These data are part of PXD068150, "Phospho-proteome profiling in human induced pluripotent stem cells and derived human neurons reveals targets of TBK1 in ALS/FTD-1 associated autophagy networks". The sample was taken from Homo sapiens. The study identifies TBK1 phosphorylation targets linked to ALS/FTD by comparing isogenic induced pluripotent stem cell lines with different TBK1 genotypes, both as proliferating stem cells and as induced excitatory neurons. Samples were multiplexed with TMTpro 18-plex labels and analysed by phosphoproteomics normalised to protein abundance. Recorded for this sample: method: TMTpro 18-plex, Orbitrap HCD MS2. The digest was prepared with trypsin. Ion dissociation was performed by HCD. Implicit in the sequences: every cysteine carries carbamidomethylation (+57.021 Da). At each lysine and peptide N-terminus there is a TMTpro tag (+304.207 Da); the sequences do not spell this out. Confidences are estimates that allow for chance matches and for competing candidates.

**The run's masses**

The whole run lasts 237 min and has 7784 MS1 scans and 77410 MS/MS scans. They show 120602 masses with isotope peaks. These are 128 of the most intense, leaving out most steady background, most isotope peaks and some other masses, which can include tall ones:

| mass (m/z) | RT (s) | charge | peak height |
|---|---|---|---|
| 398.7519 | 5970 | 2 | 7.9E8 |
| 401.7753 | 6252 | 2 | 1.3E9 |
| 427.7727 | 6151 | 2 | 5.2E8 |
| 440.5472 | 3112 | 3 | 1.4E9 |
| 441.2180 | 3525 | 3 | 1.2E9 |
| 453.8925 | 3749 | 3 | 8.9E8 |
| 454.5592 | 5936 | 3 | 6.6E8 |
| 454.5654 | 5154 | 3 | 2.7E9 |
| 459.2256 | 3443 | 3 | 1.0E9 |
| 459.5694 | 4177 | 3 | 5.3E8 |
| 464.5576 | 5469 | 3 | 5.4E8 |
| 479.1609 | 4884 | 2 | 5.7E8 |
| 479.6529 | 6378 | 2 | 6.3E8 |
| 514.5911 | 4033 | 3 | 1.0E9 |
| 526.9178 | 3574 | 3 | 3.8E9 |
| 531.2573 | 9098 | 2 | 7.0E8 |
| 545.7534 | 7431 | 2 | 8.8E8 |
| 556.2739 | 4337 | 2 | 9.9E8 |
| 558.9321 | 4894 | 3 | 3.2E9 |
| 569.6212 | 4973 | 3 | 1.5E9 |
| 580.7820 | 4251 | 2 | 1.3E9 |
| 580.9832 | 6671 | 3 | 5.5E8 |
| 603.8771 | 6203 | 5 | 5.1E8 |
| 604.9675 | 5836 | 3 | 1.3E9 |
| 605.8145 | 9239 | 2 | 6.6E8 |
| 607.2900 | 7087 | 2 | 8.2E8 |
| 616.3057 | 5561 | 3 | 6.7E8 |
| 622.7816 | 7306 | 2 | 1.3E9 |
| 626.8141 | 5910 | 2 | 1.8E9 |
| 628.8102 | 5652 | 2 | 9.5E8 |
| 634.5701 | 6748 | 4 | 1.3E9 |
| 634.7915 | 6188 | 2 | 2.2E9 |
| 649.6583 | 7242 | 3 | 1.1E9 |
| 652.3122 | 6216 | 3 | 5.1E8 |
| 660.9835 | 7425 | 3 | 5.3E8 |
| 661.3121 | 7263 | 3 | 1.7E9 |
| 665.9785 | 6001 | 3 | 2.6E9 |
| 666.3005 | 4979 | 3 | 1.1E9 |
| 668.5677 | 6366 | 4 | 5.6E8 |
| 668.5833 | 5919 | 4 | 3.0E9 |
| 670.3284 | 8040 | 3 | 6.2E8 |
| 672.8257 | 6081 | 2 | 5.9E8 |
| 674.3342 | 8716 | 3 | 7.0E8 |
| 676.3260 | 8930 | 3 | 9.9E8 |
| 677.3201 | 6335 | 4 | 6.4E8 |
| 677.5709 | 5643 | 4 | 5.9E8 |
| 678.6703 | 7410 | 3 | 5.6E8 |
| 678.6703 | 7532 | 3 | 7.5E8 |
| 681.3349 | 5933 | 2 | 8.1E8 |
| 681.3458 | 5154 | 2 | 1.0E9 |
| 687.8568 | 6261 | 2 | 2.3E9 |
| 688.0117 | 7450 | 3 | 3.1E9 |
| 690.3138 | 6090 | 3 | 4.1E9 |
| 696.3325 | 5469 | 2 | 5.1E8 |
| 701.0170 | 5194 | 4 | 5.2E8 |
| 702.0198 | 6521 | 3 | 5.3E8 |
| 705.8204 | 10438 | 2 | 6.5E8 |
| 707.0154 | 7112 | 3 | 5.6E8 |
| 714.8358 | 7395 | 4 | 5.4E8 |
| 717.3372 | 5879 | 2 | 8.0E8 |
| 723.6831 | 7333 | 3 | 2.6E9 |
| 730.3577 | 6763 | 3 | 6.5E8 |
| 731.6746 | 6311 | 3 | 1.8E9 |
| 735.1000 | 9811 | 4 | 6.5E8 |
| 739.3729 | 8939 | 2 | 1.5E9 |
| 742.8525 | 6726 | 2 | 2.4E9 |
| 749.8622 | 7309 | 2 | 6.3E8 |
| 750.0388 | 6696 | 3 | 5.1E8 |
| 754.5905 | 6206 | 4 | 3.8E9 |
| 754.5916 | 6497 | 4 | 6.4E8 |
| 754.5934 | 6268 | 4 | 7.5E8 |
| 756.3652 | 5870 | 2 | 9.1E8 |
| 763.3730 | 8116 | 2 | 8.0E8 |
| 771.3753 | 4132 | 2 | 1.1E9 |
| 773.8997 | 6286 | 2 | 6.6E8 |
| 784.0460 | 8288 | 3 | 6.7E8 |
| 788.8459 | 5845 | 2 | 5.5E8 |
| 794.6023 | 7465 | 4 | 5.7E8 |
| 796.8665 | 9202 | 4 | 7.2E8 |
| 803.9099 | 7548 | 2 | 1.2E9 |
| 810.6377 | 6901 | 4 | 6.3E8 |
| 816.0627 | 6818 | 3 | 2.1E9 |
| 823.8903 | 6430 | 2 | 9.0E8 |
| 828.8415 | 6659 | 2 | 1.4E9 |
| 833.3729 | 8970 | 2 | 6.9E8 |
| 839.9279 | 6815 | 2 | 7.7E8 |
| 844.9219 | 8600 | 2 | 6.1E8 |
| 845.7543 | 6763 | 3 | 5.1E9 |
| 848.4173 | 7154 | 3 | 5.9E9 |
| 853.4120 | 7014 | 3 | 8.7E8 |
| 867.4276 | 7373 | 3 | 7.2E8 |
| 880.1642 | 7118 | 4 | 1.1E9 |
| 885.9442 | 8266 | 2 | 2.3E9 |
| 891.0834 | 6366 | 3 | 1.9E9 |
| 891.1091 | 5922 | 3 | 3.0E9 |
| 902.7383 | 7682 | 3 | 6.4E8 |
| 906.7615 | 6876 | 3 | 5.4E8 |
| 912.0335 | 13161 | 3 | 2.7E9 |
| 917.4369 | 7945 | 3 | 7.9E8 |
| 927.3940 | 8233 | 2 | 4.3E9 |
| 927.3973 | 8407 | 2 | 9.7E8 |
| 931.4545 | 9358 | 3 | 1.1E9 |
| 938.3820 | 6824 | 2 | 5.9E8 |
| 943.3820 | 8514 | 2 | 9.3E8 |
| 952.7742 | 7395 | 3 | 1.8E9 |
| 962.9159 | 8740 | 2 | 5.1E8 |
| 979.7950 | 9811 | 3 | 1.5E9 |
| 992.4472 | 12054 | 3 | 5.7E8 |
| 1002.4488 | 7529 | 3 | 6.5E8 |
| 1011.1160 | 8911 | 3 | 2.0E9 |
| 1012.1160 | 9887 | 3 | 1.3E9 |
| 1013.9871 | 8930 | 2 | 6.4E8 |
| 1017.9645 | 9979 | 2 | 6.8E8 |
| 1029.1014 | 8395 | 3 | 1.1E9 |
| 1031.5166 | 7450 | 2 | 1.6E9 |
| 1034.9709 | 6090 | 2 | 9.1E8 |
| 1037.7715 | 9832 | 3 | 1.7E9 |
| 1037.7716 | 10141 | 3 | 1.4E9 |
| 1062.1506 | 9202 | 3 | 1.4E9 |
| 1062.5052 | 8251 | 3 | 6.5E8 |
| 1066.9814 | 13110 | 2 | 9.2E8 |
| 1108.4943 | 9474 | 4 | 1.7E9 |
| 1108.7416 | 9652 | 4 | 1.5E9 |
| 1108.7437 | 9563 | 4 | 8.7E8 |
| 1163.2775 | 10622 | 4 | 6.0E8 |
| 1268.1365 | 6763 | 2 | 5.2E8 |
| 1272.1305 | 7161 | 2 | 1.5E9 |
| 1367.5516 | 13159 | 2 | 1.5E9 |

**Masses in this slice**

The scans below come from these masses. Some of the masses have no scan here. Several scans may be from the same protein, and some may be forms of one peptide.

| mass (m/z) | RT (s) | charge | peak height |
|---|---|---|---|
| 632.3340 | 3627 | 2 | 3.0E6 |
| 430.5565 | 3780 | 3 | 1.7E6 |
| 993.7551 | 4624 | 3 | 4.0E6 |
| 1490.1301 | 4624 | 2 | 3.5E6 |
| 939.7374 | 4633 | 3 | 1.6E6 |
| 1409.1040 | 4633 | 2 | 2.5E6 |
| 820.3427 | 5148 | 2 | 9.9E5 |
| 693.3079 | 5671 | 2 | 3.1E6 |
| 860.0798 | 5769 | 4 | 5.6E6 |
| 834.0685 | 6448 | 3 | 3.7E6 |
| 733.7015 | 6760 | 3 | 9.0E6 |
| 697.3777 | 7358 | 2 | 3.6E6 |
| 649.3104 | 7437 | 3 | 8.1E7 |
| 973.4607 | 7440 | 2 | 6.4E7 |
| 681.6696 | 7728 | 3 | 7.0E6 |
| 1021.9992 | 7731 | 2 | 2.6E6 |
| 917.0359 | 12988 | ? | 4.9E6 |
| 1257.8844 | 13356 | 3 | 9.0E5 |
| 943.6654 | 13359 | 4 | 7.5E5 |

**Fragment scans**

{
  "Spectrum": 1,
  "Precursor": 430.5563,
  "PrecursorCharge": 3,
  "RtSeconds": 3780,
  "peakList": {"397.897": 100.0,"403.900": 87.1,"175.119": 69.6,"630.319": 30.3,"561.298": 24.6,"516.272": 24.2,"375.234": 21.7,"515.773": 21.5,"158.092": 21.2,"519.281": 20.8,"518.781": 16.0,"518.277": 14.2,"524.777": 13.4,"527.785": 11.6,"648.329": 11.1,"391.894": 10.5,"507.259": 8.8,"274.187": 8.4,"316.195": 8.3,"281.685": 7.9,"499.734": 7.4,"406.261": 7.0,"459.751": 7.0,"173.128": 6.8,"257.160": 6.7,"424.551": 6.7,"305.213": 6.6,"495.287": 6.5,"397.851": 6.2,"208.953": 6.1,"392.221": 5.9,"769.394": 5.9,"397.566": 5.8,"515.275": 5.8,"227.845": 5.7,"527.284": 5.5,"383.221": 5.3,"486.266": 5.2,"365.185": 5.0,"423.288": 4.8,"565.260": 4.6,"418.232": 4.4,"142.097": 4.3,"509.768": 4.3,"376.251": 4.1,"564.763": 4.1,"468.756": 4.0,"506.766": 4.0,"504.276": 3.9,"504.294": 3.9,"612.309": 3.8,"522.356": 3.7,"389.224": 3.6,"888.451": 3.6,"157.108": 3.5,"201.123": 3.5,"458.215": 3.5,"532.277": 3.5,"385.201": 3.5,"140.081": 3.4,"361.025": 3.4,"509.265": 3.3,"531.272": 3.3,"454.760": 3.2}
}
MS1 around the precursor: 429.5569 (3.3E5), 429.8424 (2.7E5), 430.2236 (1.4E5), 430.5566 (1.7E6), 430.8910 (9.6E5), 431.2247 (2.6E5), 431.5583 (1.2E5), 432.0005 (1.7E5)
Fragment assignments: 175.119 [y1]; 274.187 [y2]; 375.234 [y3]; 504.276 [y4]; 561.298 [y5]; 406.261 [b1]; 281.685 [b2++]; 365.185 [b3++]; 458.215 [b5++]; 157.108 [y1-H2O]; 158.092 [y1-NH3]; 257.160 [y2-NH3]; 486.266 [y4-H2O]; 630.319 [y6-H3PO4]; 316.195 [b3-H3PO4++]; 459.751 [b6-H3PO4++]; 499.734 [b6-H2O++]; 397.897 [precursor-H3PO4+++]; 424.551 [precursor-H2O+++]; 173.128 [internal TV-CO]; 201.123 [internal TV]; 305.213 [tag ion]
Peptide call: TRS(+79.97)GETVR
Posterior probability: 0.98
Not ruled out: none
Source protein: Arginine--tRNA ligase, cytoplasmic (RARS1, P54136)

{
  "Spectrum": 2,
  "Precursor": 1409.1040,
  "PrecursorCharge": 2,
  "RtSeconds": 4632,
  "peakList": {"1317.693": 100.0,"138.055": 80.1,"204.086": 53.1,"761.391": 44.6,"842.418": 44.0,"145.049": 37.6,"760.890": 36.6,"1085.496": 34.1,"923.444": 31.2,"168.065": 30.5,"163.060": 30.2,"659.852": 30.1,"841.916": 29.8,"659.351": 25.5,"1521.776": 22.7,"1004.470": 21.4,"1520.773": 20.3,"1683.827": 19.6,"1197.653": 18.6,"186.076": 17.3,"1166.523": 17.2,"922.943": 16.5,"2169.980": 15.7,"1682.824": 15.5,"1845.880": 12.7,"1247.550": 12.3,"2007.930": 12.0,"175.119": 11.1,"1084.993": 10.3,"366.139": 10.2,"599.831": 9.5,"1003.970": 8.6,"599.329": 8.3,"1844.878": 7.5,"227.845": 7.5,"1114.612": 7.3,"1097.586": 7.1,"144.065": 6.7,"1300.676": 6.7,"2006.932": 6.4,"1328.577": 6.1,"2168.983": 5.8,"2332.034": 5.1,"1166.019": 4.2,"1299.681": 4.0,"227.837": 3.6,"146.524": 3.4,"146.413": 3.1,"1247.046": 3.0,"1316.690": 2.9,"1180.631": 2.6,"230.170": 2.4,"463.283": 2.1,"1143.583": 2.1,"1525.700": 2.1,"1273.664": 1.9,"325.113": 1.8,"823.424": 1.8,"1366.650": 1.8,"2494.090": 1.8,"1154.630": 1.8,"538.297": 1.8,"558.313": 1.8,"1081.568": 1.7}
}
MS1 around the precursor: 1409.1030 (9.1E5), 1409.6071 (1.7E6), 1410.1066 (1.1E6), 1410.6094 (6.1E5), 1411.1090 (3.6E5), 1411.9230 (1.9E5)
Fragment assignments: 175.119 [y1]; 538.297 [y4]; 463.283 [b2]; 823.424 [b5-H2O]; 138.055 [oxonium HexNAc fragment]; 144.065 [oxonium HexNAc fragment]; 168.065 [oxonium HexNAc-2H2O]; 186.076 [oxonium HexNAc-H2O]; 204.086 [oxonium HexNAc]; 366.139 [oxonium HexHexNAc]; 659.351 [Y1++]; 760.890 [Y2++]; 841.916 [Y3++]; 922.943 [Y4++]; 1003.970 [Y5++]; 1114.612 [Y0]; 1317.693 [Y1]; 1520.773 [Y2]; 1682.824 [Y3]; 1844.878 [Y4]; 2006.932 [Y5]; 659.852 [Y1++ 13C]; 761.391 [Y2++ 13C]; 842.418 [Y3++ 13C]; 923.444 [Y4++ 13C]; 1521.776 [Y2 13C]; 1683.827 [Y3 13C]; 1845.880 [Y4 13C]; 2007.930 [Y5 13C]
Peptide call: GTN(+1702.58)YTVR
Posterior probability: 0.90
Not ruled out: none
Source protein: Laminin subunit beta-1 (LAMB1, P07942)

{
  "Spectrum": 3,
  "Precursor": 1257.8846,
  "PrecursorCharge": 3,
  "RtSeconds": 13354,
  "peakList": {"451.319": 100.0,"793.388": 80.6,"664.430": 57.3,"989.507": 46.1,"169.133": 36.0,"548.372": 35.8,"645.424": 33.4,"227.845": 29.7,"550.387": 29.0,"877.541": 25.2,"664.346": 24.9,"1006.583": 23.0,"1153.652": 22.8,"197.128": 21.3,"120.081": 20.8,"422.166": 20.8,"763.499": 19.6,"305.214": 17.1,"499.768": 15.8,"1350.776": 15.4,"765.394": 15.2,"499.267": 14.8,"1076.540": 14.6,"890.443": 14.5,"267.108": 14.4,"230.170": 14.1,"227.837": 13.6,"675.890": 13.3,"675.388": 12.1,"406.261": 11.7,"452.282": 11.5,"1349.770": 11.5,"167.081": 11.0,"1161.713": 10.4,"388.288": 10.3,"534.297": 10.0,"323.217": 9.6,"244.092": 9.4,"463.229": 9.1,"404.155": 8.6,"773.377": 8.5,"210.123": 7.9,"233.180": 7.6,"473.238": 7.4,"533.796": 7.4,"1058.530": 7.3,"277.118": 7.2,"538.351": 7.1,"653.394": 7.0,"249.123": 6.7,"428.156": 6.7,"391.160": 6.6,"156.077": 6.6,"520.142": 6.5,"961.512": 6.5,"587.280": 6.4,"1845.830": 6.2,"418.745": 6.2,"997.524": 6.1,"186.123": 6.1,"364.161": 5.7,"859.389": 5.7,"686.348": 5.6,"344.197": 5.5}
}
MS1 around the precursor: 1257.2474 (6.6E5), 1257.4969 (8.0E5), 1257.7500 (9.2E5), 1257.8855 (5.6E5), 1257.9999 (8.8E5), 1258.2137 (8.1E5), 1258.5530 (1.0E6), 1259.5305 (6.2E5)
Fragment assignments: 451.319 [y1]; 550.387 [y2]; 664.430 [y3]; 763.499 [y4]; 877.541 [y5]; 1006.583 [y6]; 1153.652 [y7]; 1349.770 [y9]; 675.388 [y9++]; 406.261 [b1]; 664.346 [b3]; 793.388 [b4]; 890.443 [b5]; 989.507 [b6]; 1076.540 [b7]; 1058.530 [b7-H2O]; 765.394 [a4]; 961.512 [a6]; 169.133 [internal PV-CO]; 197.128 [internal PV]; 244.092 [internal DQ]; 249.123 [internal FE-CO]; 277.118 [internal FE]; 344.197 [internal PVF]; 391.160 [internal FEN]; 473.238 [internal PVFE]; 587.280 [internal PVFEN]; 686.348 [internal PVFENV]; 120.081 [imm(F)]; 305.214 [tag ion]; 675.890 [y9++ 13C]; 1350.776 [y9 13C]
Peptide call: TEEEPVSGS(+79.97)S(+79.97)GS(+79.97)WDQSSQPVFENVNVK
Posterior probability: 0.15
Not ruled out: TEEEPVSGS(+79.97)S(+79.97)GSWDQS(+79.97)SQPVFENVNVK 0.10; TEEEPVSGS(+79.97)SGS(+79.97)WDQS(+79.97)SQPVFENVNVK 0.10; TEEEPVSGS(+79.97)SGSWDQS(+79.97)S(+79.97)QPVFENVNVK 0.10
Source protein: BRCA1-A complex subunit RAP80 (UIMC1, Q96RL1), if the peptide is right

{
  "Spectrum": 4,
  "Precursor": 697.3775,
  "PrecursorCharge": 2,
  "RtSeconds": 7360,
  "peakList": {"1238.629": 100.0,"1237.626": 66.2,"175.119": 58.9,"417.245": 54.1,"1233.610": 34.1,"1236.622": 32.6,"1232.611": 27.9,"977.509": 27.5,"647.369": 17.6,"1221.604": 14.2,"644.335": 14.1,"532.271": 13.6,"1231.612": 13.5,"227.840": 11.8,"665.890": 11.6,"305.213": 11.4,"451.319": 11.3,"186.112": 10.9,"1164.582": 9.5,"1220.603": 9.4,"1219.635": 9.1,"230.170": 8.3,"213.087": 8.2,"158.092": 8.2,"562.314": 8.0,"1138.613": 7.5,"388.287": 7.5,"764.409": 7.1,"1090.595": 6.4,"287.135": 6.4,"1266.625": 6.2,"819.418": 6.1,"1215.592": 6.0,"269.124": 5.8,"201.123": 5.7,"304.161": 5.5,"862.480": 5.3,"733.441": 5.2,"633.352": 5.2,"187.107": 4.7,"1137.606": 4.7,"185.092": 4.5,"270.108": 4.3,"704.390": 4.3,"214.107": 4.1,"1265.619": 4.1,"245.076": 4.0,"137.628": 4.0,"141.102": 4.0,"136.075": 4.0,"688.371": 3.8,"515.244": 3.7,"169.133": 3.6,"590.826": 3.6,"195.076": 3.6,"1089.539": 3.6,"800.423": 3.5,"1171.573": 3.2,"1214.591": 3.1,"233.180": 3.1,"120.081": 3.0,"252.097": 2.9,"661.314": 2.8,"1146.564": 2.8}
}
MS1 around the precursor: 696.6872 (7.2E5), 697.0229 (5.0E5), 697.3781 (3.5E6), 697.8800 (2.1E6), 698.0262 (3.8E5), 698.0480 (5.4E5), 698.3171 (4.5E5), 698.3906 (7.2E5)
Fragment assignments: 175.119 [y1]; 304.161 [y2]; 417.245 [y3]; 532.271 [y4]; 661.314 [y5]; 733.441 [b4]; 862.480 [b5]; 977.509 [b6]; 1090.595 [b7]; 1219.635 [b8]; 158.092 [y1-NH3]; 287.135 [y2-NH3]; 515.244 [y4-NH3]; 688.371 [precursor-H2O++]; 305.213 [tag ion]
Peptide call: VTLDEDLER
Posterior probability: 0.99
Not ruled out: none
Source protein: von Willebrand factor A domain-containing protein 5B1 (VWA5B1, Q5TIE3)

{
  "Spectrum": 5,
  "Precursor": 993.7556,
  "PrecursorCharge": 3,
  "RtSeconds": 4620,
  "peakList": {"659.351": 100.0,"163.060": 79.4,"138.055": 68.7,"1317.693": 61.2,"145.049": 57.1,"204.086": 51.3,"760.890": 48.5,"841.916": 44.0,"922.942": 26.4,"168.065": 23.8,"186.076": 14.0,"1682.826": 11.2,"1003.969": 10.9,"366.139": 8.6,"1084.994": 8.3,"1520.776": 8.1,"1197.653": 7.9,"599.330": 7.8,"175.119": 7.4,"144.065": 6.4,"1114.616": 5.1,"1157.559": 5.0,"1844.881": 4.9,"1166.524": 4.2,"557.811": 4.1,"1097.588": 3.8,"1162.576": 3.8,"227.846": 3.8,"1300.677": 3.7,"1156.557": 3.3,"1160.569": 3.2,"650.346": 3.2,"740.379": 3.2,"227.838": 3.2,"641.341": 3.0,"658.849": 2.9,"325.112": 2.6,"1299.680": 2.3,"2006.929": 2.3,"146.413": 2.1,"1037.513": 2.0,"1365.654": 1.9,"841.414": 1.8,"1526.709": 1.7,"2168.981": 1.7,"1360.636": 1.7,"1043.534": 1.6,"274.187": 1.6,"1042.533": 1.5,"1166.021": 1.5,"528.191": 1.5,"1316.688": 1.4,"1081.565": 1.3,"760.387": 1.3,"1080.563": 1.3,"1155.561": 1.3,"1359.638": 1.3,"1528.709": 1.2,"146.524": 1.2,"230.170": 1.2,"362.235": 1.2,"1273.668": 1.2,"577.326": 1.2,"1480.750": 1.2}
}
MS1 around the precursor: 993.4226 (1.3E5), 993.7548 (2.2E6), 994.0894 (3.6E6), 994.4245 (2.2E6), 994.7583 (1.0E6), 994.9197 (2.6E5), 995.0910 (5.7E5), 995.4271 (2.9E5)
Fragment assignments: 175.119 [y1]; 274.187 [y2]; 362.235 [b1]; 577.326 [b3]; 138.055 [oxonium HexNAc fragment]; 144.065 [oxonium HexNAc fragment]; 168.065 [oxonium HexNAc-2H2O]; 186.076 [oxonium HexNAc-H2O]; 204.086 [oxonium HexNAc]; 366.139 [oxonium HexHexNAc]; 528.191 [oxonium Hex2HexNAc]; 557.811 [Y0++]; 659.351 [Y1++]; 760.890 [Y2++]; 841.916 [Y3++]; 922.942 [Y4++]; 1003.969 [Y5++]; 1114.616 [Y0]; 1317.693 [Y1]; 1520.776 [Y2]; 1682.826 [Y3]; 1844.881 [Y4]; 2006.929 [Y5]
Peptide call: GTN(+1864.63)YTVR
Posterior probability: 0.90
Not ruled out: none
Source protein: Laminin subunit beta-1 (LAMB1, P07942)

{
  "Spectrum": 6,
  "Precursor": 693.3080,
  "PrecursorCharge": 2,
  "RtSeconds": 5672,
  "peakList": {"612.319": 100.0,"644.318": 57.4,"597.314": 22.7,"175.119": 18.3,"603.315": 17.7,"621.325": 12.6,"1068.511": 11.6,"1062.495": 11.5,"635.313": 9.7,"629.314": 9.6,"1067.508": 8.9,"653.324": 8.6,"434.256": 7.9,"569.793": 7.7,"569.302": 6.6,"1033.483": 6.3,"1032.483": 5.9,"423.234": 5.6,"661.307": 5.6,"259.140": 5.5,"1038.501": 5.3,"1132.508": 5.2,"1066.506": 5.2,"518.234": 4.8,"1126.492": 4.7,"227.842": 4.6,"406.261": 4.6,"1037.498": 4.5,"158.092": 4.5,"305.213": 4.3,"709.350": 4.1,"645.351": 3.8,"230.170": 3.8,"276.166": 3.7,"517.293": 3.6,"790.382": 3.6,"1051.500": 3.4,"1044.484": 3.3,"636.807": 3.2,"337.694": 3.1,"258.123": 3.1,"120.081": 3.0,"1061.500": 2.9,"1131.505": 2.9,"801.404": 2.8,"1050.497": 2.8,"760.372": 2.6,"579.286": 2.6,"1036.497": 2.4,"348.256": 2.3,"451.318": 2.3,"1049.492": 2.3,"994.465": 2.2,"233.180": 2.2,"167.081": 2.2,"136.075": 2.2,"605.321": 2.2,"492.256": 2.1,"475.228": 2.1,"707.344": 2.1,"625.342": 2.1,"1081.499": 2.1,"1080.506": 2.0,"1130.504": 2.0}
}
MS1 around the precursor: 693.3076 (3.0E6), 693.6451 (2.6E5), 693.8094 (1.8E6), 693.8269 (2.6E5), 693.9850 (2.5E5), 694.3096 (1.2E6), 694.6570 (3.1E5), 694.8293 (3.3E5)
Fragment assignments: 175.119 [y1]; 276.166 [y2]; 423.234 [y3]; 434.256 [b1]; 709.350 [b3]; 158.092 [y1-NH3]; 259.140 [y2-NH3]; 492.256 [y4-H3PO4]; 579.286 [y5-H3PO4]; 707.344 [y6-H3PO4]; 517.293 [b2-CH4SO]; 645.351 [b3-CH4SO]; 406.261 [a1]; 644.318 [precursor-H3PO4++]; 661.307 [precursor-CH4SO++]; 120.081 [imm(F)]; 305.213 [tag ion]
Peptide call: EM(+15.99)QSS(+79.97)FTR
Posterior probability: 0.80
Not ruled out: EM(+15.99)QS(+79.97)SFTR 0.20
Source protein: BRCA1-A complex subunit RAP80 (UIMC1, Q96RL1)

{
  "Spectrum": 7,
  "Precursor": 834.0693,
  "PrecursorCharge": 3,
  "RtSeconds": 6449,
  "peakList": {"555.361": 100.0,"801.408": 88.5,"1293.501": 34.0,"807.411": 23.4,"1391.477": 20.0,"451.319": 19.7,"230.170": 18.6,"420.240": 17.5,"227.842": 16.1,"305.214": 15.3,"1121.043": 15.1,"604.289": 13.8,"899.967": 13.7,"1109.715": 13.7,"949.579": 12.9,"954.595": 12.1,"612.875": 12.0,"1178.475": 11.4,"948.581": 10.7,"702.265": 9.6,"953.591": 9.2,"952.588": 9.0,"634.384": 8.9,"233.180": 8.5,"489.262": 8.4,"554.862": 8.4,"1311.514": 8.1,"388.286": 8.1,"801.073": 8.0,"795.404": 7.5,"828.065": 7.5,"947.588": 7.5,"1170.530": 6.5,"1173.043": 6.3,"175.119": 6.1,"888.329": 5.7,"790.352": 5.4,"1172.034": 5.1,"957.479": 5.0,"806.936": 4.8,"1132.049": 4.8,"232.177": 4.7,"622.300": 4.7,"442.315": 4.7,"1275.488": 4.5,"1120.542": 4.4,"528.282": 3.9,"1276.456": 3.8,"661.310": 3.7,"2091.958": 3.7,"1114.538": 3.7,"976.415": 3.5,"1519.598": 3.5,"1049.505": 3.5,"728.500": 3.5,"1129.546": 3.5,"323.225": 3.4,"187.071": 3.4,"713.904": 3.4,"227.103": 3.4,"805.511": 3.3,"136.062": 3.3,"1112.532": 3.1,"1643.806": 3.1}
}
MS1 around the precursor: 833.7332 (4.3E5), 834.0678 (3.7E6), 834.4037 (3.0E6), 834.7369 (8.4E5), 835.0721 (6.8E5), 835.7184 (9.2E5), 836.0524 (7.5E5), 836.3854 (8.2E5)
Fragment assignments: 451.319 [y1]; 442.315 [y2++]; 1109.715 [y4]; 555.361 [y4++]; 612.875 [y5++]; 713.904 [y7++]; 806.936 [y9++]; 899.967 [y11++]; 957.479 [y12++]; 420.240 [b1]; 702.265 [b3]; 888.329 [b5]; 1276.456 [b9]; 1391.477 [b10]; 489.262 [b2-H3PO4]; 604.289 [b3-H3PO4]; 661.310 [b4-H3PO4]; 790.352 [b5-H3PO4]; 976.415 [b7-H3PO4]; 1178.475 [b9-H3PO4]; 1293.501 [b10-H3PO4]; 1519.598 [b12-H3PO4]; 801.408 [precursor-H3PO4+++]; 828.065 [precursor-H2O+++]; 187.071 [internal GE]; 227.103 [internal PE]; 305.214 [tag ion]
Peptide call: DS(+79.97)DGEGESDDPEKK
Posterior probability: 0.99
Not ruled out: none
Source protein: Vacuolar protein sorting-associated protein 4B (VPS4B, O75351)

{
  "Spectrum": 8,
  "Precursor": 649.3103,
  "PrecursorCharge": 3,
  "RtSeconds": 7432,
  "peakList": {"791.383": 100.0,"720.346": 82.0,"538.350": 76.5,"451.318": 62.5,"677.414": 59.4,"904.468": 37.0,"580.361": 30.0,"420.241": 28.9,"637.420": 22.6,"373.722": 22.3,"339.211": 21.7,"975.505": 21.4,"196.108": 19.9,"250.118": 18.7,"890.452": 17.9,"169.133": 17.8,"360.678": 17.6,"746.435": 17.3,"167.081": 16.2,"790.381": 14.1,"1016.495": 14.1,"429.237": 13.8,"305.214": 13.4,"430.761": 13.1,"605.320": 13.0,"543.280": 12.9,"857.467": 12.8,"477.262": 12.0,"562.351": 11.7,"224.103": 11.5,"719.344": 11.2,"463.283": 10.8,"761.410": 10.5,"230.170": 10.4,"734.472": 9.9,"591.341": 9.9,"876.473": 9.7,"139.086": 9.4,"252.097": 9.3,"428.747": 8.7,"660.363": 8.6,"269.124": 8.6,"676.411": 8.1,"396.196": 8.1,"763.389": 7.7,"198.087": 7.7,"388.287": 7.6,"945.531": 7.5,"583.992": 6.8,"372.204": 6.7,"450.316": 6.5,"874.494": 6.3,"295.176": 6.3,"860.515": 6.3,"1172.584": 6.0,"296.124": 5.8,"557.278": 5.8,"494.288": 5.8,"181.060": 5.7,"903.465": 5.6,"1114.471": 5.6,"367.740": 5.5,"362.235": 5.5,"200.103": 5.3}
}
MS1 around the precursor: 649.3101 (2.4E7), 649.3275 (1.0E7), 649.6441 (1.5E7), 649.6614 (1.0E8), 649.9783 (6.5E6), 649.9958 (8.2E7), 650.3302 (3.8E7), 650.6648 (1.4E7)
Fragment assignments: 451.318 [y1]; 538.350 [y2]; 637.420 [y3]; 734.472 [y4]; 367.740 [y4++]; 362.235 [b1]; 463.283 [b2]; 591.341 [b3]; 860.515 [y6-H3PO4]; 430.761 [y6-H3PO4++]; 660.363 [b4-H3PO4]; 761.410 [b5-H3PO4]; 890.452 [b6-H3PO4]; 1114.471 [b8-H3PO4]; 305.214 [tag ion]
Peptide call: GTQS(+79.97)TEGS(+79.97)PVSK
Posterior probability: 0.80
Not ruled out: GTQST(+79.97)EGS(+79.97)PVSK 0.15
Source protein: Protein FAM83D (FAM83D, Q9H4H8)

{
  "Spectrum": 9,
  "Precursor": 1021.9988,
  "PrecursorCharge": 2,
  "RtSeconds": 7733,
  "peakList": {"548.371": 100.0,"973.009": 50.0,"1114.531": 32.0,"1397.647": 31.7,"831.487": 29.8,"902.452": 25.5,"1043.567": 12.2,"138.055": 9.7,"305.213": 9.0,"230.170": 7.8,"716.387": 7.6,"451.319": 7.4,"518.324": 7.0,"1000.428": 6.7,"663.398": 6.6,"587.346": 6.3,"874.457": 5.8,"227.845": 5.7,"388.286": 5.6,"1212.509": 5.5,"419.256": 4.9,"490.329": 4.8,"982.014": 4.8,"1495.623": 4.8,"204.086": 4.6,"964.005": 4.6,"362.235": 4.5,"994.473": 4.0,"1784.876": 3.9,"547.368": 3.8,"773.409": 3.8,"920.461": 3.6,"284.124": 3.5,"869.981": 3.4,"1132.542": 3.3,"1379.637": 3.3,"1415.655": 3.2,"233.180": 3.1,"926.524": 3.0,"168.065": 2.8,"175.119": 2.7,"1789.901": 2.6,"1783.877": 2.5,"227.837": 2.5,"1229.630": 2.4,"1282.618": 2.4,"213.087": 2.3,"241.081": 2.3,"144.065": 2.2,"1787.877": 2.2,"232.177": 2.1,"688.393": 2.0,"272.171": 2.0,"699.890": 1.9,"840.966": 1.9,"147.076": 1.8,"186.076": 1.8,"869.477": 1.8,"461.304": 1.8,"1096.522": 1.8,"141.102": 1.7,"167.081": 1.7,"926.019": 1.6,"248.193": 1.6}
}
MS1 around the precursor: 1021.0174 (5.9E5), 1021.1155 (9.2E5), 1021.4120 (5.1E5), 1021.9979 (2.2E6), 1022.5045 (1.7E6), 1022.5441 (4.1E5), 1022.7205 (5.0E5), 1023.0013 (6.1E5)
Fragment assignments: 451.319 [y1]; 548.371 [y2]; 663.398 [y3]; 831.487 [y5]; 1043.567 [y7]; 1229.630 [y9]; 362.235 [b1]; 419.256 [b2]; 518.324 [b3]; 1000.428 [b7]; 1212.509 [b9]; 1495.623 [b12]; 587.346 [b4-H3PO4]; 716.387 [b5-H3PO4]; 773.409 [b6-H3PO4]; 902.452 [b7-H3PO4]; 1114.531 [b9-H3PO4]; 1282.618 [b11-H3PO4]; 1397.647 [b12-H3PO4]; 490.329 [a3]; 973.009 [precursor-H3PO4++]; 213.087 [internal PD]; 284.124 [internal GEP]; 305.213 [tag ion]
Peptide call: GGVS(+79.97)EGEPDPADPK
Posterior probability: 0.99
Not ruled out: none
Source protein: REST corepressor 2 (RCOR2, Q8IZ40)

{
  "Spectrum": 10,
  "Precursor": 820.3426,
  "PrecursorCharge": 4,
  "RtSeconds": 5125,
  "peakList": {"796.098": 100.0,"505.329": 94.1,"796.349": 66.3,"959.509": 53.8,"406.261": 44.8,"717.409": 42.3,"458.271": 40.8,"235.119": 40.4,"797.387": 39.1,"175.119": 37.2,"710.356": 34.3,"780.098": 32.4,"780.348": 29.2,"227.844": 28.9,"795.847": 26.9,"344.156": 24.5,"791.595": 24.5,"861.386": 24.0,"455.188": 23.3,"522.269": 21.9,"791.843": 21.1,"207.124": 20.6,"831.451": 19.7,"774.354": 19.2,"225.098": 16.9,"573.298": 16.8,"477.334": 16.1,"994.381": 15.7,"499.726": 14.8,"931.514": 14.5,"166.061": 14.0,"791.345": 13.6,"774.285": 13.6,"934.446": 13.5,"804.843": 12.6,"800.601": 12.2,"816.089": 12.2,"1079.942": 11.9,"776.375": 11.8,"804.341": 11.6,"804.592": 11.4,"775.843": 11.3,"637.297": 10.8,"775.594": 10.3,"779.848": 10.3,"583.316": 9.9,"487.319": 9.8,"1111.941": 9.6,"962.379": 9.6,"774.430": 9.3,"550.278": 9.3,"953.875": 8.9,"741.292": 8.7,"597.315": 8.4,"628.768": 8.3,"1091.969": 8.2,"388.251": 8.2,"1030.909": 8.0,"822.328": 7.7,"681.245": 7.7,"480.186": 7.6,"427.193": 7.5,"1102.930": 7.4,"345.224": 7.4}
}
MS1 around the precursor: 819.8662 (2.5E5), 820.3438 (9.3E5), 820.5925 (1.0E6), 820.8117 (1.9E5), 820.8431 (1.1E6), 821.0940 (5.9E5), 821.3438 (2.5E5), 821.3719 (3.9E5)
Fragment assignments: 175.119 [y1]; 522.269 [y4]; 637.297 [y5]; 774.354 [y6]; 861.386 [y7]; 499.726 [y8++]; 628.768 [y10++]; 406.261 [b1]; 505.329 [b2]; 717.409 [b4]; 774.430 [b5]; 831.451 [b6]; 959.509 [b7]; 597.315 [b9++]; 458.271 [y4-CH4SO]; 573.298 [y5-CH4SO]; 710.356 [y6-CH4SO]; 797.387 [y7-CH4SO]; 934.446 [y8-CH4SO]; 994.381 [y17-H3PO4++]; 487.319 [b2-H2O]; 1091.969 [b18-H3PO4++]; 477.334 [a2]; 931.514 [a7]; 795.847 [precursor-H3PO4++++]; 804.341 [precursor-CH4SO++++]; 816.089 [precursor-NH3++++]; 455.188 [internal PN(+0.98)GGQ]; 804.592 [precursor-CH4SO++++ 13C]; 804.843 [precursor-CH4SO++++ 13C2]
Peptide call: TVPN(+0.98)GGQPHS(+79.97)EDDSSEEEHSHDSM(+15.99)IR
Posterior probability: 0.90
Not ruled out: none
Source protein: REST corepressor 2 (RCOR2, Q8IZ40)

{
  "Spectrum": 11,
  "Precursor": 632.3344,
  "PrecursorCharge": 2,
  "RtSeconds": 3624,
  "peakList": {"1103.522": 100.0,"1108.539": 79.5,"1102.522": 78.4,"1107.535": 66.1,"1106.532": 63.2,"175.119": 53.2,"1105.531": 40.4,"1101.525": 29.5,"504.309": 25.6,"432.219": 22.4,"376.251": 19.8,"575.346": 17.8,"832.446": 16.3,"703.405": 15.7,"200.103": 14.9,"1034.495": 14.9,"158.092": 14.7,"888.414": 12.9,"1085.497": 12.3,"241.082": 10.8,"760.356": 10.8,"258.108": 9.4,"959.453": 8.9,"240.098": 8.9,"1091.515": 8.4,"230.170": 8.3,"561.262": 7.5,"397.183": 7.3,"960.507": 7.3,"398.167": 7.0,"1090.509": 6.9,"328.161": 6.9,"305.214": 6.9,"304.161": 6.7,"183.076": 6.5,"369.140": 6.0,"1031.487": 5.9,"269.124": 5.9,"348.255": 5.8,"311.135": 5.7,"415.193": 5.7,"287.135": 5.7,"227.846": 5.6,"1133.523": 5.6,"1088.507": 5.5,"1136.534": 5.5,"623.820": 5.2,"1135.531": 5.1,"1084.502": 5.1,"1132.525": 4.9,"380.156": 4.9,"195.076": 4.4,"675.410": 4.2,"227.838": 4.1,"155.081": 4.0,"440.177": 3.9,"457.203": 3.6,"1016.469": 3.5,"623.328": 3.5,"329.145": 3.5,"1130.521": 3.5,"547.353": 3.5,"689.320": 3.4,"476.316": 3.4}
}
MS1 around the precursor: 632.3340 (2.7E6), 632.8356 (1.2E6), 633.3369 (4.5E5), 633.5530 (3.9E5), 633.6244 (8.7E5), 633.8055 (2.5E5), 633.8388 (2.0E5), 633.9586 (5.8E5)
Fragment assignments: 175.119 [y1]; 304.161 [y2]; 432.219 [y3]; 561.262 [y4]; 689.320 [y5]; 760.356 [y6]; 888.414 [y7]; 376.251 [b1]; 504.309 [b2]; 575.346 [b3]; 703.405 [b4]; 832.446 [b5]; 960.507 [b6]; 158.092 [y1-NH3]; 287.135 [y2-NH3]; 415.193 [y3-NH3]; 348.255 [a1]; 476.316 [a2]; 547.353 [a3]; 675.410 [a4]; 623.328 [precursor-H2O++]; 623.820 [precursor-NH3++]; 311.135 [internal AQE-H2O]; 328.161 [internal QAQ]; 329.145 [internal AQE]; 457.203 [internal QAQE]; 305.214 [tag ion]
Peptide call: AQAQEQER
Posterior probability: 0.99
Not ruled out: none
Source protein: Transcription factor E3 (TFE3, P19532)

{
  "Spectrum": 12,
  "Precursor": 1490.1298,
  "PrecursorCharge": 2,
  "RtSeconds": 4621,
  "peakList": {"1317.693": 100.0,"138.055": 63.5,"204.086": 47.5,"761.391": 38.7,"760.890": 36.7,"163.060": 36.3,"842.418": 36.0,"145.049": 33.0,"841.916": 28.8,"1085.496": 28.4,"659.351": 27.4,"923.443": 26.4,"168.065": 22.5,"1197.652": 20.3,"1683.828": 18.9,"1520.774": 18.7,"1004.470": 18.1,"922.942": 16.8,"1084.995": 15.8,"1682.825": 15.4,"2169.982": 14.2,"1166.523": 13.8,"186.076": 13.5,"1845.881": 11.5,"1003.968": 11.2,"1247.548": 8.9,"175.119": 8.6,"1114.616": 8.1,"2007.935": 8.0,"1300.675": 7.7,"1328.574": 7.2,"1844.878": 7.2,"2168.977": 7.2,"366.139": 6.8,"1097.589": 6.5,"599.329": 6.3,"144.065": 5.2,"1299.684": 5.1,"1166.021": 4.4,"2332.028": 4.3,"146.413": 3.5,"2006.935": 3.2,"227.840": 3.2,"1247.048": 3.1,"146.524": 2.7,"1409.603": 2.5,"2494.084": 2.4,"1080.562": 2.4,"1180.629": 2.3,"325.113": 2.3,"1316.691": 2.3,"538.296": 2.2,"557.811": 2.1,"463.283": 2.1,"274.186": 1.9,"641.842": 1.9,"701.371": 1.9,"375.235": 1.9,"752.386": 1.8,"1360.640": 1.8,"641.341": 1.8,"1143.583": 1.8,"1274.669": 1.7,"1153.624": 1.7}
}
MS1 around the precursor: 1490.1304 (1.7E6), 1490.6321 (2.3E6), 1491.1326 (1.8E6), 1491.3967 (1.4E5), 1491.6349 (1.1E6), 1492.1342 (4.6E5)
Fragment assignments: 175.119 [y1]; 274.186 [y2]; 375.235 [y3]; 538.296 [y4]; 463.283 [b2]; 138.055 [oxonium HexNAc fragment]; 144.065 [oxonium HexNAc fragment]; 168.065 [oxonium HexNAc-2H2O]; 186.076 [oxonium HexNAc-H2O]; 204.086 [oxonium HexNAc]; 366.139 [oxonium HexHexNAc]; 557.811 [Y0++]; 659.351 [Y1++]; 760.890 [Y2++]; 841.916 [Y3++]; 922.942 [Y4++]; 1003.968 [Y5++]; 1114.616 [Y0]; 1317.693 [Y1]; 1520.774 [Y2]; 1682.825 [Y3]; 1844.878 [Y4]; 2006.935 [Y5]; 761.391 [Y2++ 13C]; 842.418 [Y3++ 13C]; 923.443 [Y4++ 13C]; 1004.470 [Y5++ 13C]; 1683.828 [Y3 13C]; 1845.881 [Y4 13C]
Peptide call: GTN(+1864.63)YTVR
Posterior probability: 0.90
Not ruled out: none
Source protein: Laminin subunit beta-1 (LAMB1, P07942)

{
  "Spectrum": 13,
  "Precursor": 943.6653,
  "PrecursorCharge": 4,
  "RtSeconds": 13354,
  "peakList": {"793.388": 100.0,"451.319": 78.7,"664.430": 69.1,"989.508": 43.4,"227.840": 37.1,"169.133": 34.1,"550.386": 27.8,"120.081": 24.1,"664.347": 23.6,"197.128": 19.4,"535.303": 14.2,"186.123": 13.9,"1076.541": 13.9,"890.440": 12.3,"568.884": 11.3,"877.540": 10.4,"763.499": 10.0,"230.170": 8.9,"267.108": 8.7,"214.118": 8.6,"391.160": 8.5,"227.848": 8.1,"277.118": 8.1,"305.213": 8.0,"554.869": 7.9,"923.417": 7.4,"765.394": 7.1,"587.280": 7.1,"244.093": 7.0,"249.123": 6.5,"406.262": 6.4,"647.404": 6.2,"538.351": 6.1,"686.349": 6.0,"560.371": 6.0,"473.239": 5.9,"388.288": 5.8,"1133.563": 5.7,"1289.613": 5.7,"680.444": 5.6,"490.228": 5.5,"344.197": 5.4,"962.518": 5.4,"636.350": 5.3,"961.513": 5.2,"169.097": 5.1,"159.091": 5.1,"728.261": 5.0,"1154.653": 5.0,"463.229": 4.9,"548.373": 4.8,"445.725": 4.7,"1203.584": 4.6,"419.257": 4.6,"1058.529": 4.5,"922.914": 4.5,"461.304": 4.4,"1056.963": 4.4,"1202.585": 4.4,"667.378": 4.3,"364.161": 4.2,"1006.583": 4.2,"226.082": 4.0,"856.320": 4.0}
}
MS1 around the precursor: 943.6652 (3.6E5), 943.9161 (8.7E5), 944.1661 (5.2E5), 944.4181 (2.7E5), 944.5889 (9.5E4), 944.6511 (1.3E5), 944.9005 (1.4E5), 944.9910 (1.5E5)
Fragment assignments: 451.319 [y1]; 550.386 [y2]; 664.430 [y3]; 763.499 [y4]; 877.540 [y5]; 1006.583 [y6]; 406.262 [b1]; 535.303 [b2]; 664.347 [b3]; 793.388 [b4]; 890.440 [b5]; 989.508 [b6]; 1076.541 [b7]; 1133.563 [b8]; 647.404 [y3-NH3]; 1058.529 [b7-H2O]; 1202.585 [b9-H3PO4]; 1289.613 [b10-H3PO4]; 636.350 [a3]; 765.394 [a4]; 961.513 [a6]; 169.133 [internal PV-CO]; 186.123 [internal NV-CO]; 197.128 [internal PV]; 214.118 [internal NV]; 244.093 [internal DQ]; 249.123 [internal FE-CO]; 277.118 [internal FE]; 344.197 [internal PVF]; 391.160 [internal FEN]; 473.239 [internal PVFE]; 490.228 [internal VFEN]; 587.280 [internal PVFEN]; 686.349 [internal PVFENV]; 120.081 [imm(F)]; 159.091 [imm(W)]; 305.213 [tag ion]; 962.518 [a6 13C]; 1203.584 [b9-H3PO4 13C]
Peptide call: TEEEPVSGS(+79.97)SGS(+79.97)WDQS(+79.97)SQPVFENVNVK
Posterior probability: 0.20
Not ruled out: TEEEPVSGS(+79.97)SGS(+79.97)WDQSS(+79.97)QPVFENVNVK 0.20; TEEEPVSGS(+79.97)SGSWDQS(+79.97)S(+79.97)QPVFENVNVK 0.15; TEEEPVSGSSGS(+79.97)WDQS(+79.97)S(+79.97)QPVFENVNVK 0.10
Source protein: BRCA1-A complex subunit RAP80 (UIMC1, Q96RL1), if the peptide is right

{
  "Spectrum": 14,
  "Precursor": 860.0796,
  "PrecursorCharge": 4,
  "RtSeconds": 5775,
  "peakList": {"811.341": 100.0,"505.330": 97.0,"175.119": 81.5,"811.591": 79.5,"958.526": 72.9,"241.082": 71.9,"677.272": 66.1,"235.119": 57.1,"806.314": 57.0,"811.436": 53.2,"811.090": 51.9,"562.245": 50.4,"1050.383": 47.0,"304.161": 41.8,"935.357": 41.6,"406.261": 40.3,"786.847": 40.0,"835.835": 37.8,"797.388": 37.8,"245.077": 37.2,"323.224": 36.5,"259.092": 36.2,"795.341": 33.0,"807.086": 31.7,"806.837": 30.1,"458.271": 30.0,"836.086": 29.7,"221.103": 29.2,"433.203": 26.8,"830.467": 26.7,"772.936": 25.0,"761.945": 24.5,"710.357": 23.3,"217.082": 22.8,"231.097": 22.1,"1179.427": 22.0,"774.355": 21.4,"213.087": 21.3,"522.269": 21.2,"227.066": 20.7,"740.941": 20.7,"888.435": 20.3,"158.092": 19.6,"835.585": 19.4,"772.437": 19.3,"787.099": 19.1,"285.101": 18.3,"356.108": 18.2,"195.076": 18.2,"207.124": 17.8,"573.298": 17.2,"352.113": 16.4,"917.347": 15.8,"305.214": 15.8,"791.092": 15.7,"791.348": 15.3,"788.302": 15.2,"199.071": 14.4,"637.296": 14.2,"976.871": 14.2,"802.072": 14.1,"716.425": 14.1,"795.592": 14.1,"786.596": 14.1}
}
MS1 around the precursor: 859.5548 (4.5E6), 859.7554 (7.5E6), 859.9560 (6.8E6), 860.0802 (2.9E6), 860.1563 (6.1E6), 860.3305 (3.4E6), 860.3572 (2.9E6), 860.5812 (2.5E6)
Fragment assignments: 175.119 [y1]; 522.269 [y4]; 637.296 [y5]; 774.355 [y6]; 406.261 [b1]; 505.330 [b2]; 716.425 [b4]; 830.467 [b6]; 958.526 [b7]; 158.092 [y1-NH3]; 458.271 [y4-CH4SO]; 573.298 [y5-CH4SO]; 710.357 [y6-CH4SO]; 835.585 [precursor-H3PO4++++]; 305.214 [tag ion]; 835.835 [precursor-H3PO4++++ 13C]; 836.086 [precursor-H3PO4++++ 13C2]
Peptide call: TVPNGGQPHS(+79.97)EDDS(+79.97)SEEEHS(+79.97)HDSM(+15.99)IR
Posterior probability: 0.25
Not ruled out: TVPNGGQPHS(+79.97)EDDSS(+79.97)EEEHS(+79.97)HDSM(+15.99)IR 0.25; TVPNGGQPHSEDDS(+79.97)S(+79.97)EEEHS(+79.97)HDSM(+15.99)IR 0.20; TVPNGGQPHS(+79.97)EDDS(+79.97)S(+79.97)EEEHSHDSM(+15.99)IR 0.15
Source protein: REST corepressor 2 (RCOR2, Q8IZ40)

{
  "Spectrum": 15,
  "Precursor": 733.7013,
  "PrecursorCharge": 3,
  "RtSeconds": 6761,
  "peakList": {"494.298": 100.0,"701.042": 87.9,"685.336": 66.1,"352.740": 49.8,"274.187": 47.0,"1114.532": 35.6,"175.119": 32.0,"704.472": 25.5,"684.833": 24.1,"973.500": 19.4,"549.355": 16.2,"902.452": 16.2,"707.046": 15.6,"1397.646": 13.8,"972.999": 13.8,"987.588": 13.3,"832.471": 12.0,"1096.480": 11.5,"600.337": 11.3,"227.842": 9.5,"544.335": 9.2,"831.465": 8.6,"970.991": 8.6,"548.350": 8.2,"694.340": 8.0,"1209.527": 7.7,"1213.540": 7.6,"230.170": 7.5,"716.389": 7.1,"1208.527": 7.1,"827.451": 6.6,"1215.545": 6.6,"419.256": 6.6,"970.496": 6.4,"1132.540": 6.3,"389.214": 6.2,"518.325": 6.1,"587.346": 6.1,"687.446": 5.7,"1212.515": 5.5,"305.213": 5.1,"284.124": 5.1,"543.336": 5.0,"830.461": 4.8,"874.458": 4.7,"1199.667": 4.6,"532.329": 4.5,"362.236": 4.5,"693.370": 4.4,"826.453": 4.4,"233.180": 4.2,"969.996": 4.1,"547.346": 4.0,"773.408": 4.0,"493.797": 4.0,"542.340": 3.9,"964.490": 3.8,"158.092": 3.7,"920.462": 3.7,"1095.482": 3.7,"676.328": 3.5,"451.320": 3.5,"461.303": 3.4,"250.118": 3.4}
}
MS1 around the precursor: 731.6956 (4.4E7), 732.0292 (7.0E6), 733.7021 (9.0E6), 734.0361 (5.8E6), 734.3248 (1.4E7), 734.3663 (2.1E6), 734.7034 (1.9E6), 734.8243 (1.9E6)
Against scan 9, the neutral mass is about 156.10 Da heavier. The peaks in common include scan 9's b1, b2, b3 and b9. Shifted by that mass: scan 9's y2 to 704.472 (y3 here), y5 to 987.588 (y6 here), y7 to 1199.667 (y8 here).
Fragment assignments: 175.119 [y1]; 704.472 [y3]; 352.740 [y3++]; 987.588 [y6]; 494.298 [y6++]; 1199.667 [y8]; 600.337 [y8++]; 693.370 [y10++]; 362.236 [b1]; 419.256 [b2]; 518.325 [b3]; 1212.515 [b9]; 158.092 [y1-NH3]; 687.446 [y3-NH3]; 587.346 [b4-H3PO4]; 716.389 [b5-H3PO4]; 773.408 [b6-H3PO4]; 902.452 [b7-H3PO4]; 1114.532 [b9-H3PO4]; 1397.646 [b12-H3PO4]; 701.042 [precursor-H3PO4+++]; 284.124 [internal GEP]; 305.213 [tag ion]
Peptide call: GGVS(+79.97)EGEPDPADPKR
Posterior probability: 0.99
Not ruled out: none
Source protein: REST corepressor 2 (RCOR2, Q8IZ40)

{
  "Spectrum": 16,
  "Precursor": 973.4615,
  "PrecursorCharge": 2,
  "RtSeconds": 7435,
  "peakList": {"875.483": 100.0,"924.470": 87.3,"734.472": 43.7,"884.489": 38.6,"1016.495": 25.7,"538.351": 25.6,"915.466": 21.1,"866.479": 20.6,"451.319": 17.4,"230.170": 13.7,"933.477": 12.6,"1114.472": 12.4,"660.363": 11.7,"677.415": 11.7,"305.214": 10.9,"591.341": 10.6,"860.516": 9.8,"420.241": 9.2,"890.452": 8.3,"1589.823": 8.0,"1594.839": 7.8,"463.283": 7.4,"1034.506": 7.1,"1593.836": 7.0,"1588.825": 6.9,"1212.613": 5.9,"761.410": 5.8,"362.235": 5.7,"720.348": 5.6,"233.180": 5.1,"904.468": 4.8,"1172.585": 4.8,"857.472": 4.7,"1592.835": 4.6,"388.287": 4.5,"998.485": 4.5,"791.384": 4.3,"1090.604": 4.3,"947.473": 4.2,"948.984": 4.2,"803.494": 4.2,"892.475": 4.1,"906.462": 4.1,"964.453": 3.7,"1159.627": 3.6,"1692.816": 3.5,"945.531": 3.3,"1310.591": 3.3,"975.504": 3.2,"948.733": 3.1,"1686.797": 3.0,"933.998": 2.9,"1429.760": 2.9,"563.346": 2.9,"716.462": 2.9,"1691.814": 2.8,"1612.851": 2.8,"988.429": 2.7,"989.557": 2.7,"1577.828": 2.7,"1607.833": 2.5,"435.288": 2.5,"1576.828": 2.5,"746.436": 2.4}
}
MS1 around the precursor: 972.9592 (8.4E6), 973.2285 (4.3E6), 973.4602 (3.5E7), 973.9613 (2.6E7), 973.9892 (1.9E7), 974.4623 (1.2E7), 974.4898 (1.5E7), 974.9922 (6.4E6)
Fragment assignments: 451.319 [y1]; 538.351 [y2]; 734.472 [y4]; 362.235 [b1]; 463.283 [b2]; 591.341 [b3]; 988.429 [b6]; 716.462 [y4-H2O]; 803.494 [y5-H3PO4]; 860.516 [y6-H3PO4]; 989.557 [y7-H3PO4]; 1090.604 [y8-H3PO4]; 660.363 [b4-H3PO4]; 761.410 [b5-H3PO4]; 890.452 [b6-H3PO4]; 947.473 [b7-H3PO4]; 1114.472 [b8-H3PO4]; 1310.591 [b10-H3PO4]; 435.288 [a2]; 563.346 [a3]; 924.470 [precursor-H3PO4++]; 964.453 [precursor-H2O++]; 305.214 [tag ion]
Peptide call: GTQS(+79.97)TEGS(+79.97)PVSK
Posterior probability: 0.98
Not ruled out: none
Source protein: Protein FAM83D (FAM83D, Q9H4H8)

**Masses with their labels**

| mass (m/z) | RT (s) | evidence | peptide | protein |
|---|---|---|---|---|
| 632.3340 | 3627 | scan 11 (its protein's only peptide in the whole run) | AQAQEQER | TFE3 (rests on one peptide) |
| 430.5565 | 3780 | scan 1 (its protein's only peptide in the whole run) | TRS(+79.97)GETVR | RARS1 (rests on one peptide) |
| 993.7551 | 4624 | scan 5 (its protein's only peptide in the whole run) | GTN(+1864.63)YTVR | LAMB1 (rests on one peptide) |
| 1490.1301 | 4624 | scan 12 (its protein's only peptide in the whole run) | GTN(+1864.63)YTVR | LAMB1 (rests on one peptide) |
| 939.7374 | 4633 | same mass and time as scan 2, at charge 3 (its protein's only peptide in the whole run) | GTN(+1702.58)YTVR | LAMB1 (rests on one peptide) |
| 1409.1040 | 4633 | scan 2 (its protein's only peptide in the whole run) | GTN(+1702.58)YTVR | LAMB1 (rests on one peptide) |
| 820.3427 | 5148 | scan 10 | TVPN(+0.98)GGQPHS(+79.97)EDDSSEEEHSHDSM(+15.99)IR | RCOR2 |
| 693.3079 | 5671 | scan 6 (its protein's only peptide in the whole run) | EM(+15.99)QSS(+79.97)FTR (site uncertain) | UIMC1 (rests on one peptide) |
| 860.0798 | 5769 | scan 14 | TVPNGGQPHS(+79.97)EDDS(+79.97)SEEEHS(+79.97)HDSM(+15.99)IR (site uncertain) | RCOR2 |
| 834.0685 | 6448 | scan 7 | DS(+79.97)DGEGESDDPEKK | VPS4B |
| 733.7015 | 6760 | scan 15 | GGVS(+79.97)EGEPDPADPKR | RCOR2 |
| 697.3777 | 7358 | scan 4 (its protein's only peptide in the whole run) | VTLDEDLER | VWA5B1 (rests on one peptide) |
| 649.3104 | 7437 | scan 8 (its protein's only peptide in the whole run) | GTQS(+79.97)TEGS(+79.97)PVSK (site uncertain) | FAM83D (rests on one peptide) |
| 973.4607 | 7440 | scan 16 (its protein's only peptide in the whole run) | GTQS(+79.97)TEGS(+79.97)PVSK | FAM83D (rests on one peptide) |
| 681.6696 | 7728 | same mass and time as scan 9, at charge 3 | GGVS(+79.97)EGEPDPADPK | RCOR2 |
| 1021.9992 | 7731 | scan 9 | GGVS(+79.97)EGEPDPADPK | RCOR2 |
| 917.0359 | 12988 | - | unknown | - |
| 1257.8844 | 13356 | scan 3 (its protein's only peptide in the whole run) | TEEEPVSGS(+79.97)S(+79.97)GS(+79.97)WDQSSQPVFENVNVK (only a guess) | UIMC1, if the peptide is right (rests on one peptide) |
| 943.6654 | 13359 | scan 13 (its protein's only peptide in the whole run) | TEEEPVSGS(+79.97)SGS(+79.97)WDQS(+79.97)SQPVFENVNVK (only a guess) | UIMC1, if the peptide is right (rests on one peptide) |

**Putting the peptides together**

- Scans 9, 10, 14 and 15: 3 peptides of REST corepressor 2 (RCOR2, Q8IZ40). These scans cover residues 22-47 and 210-224 of its 523 residues.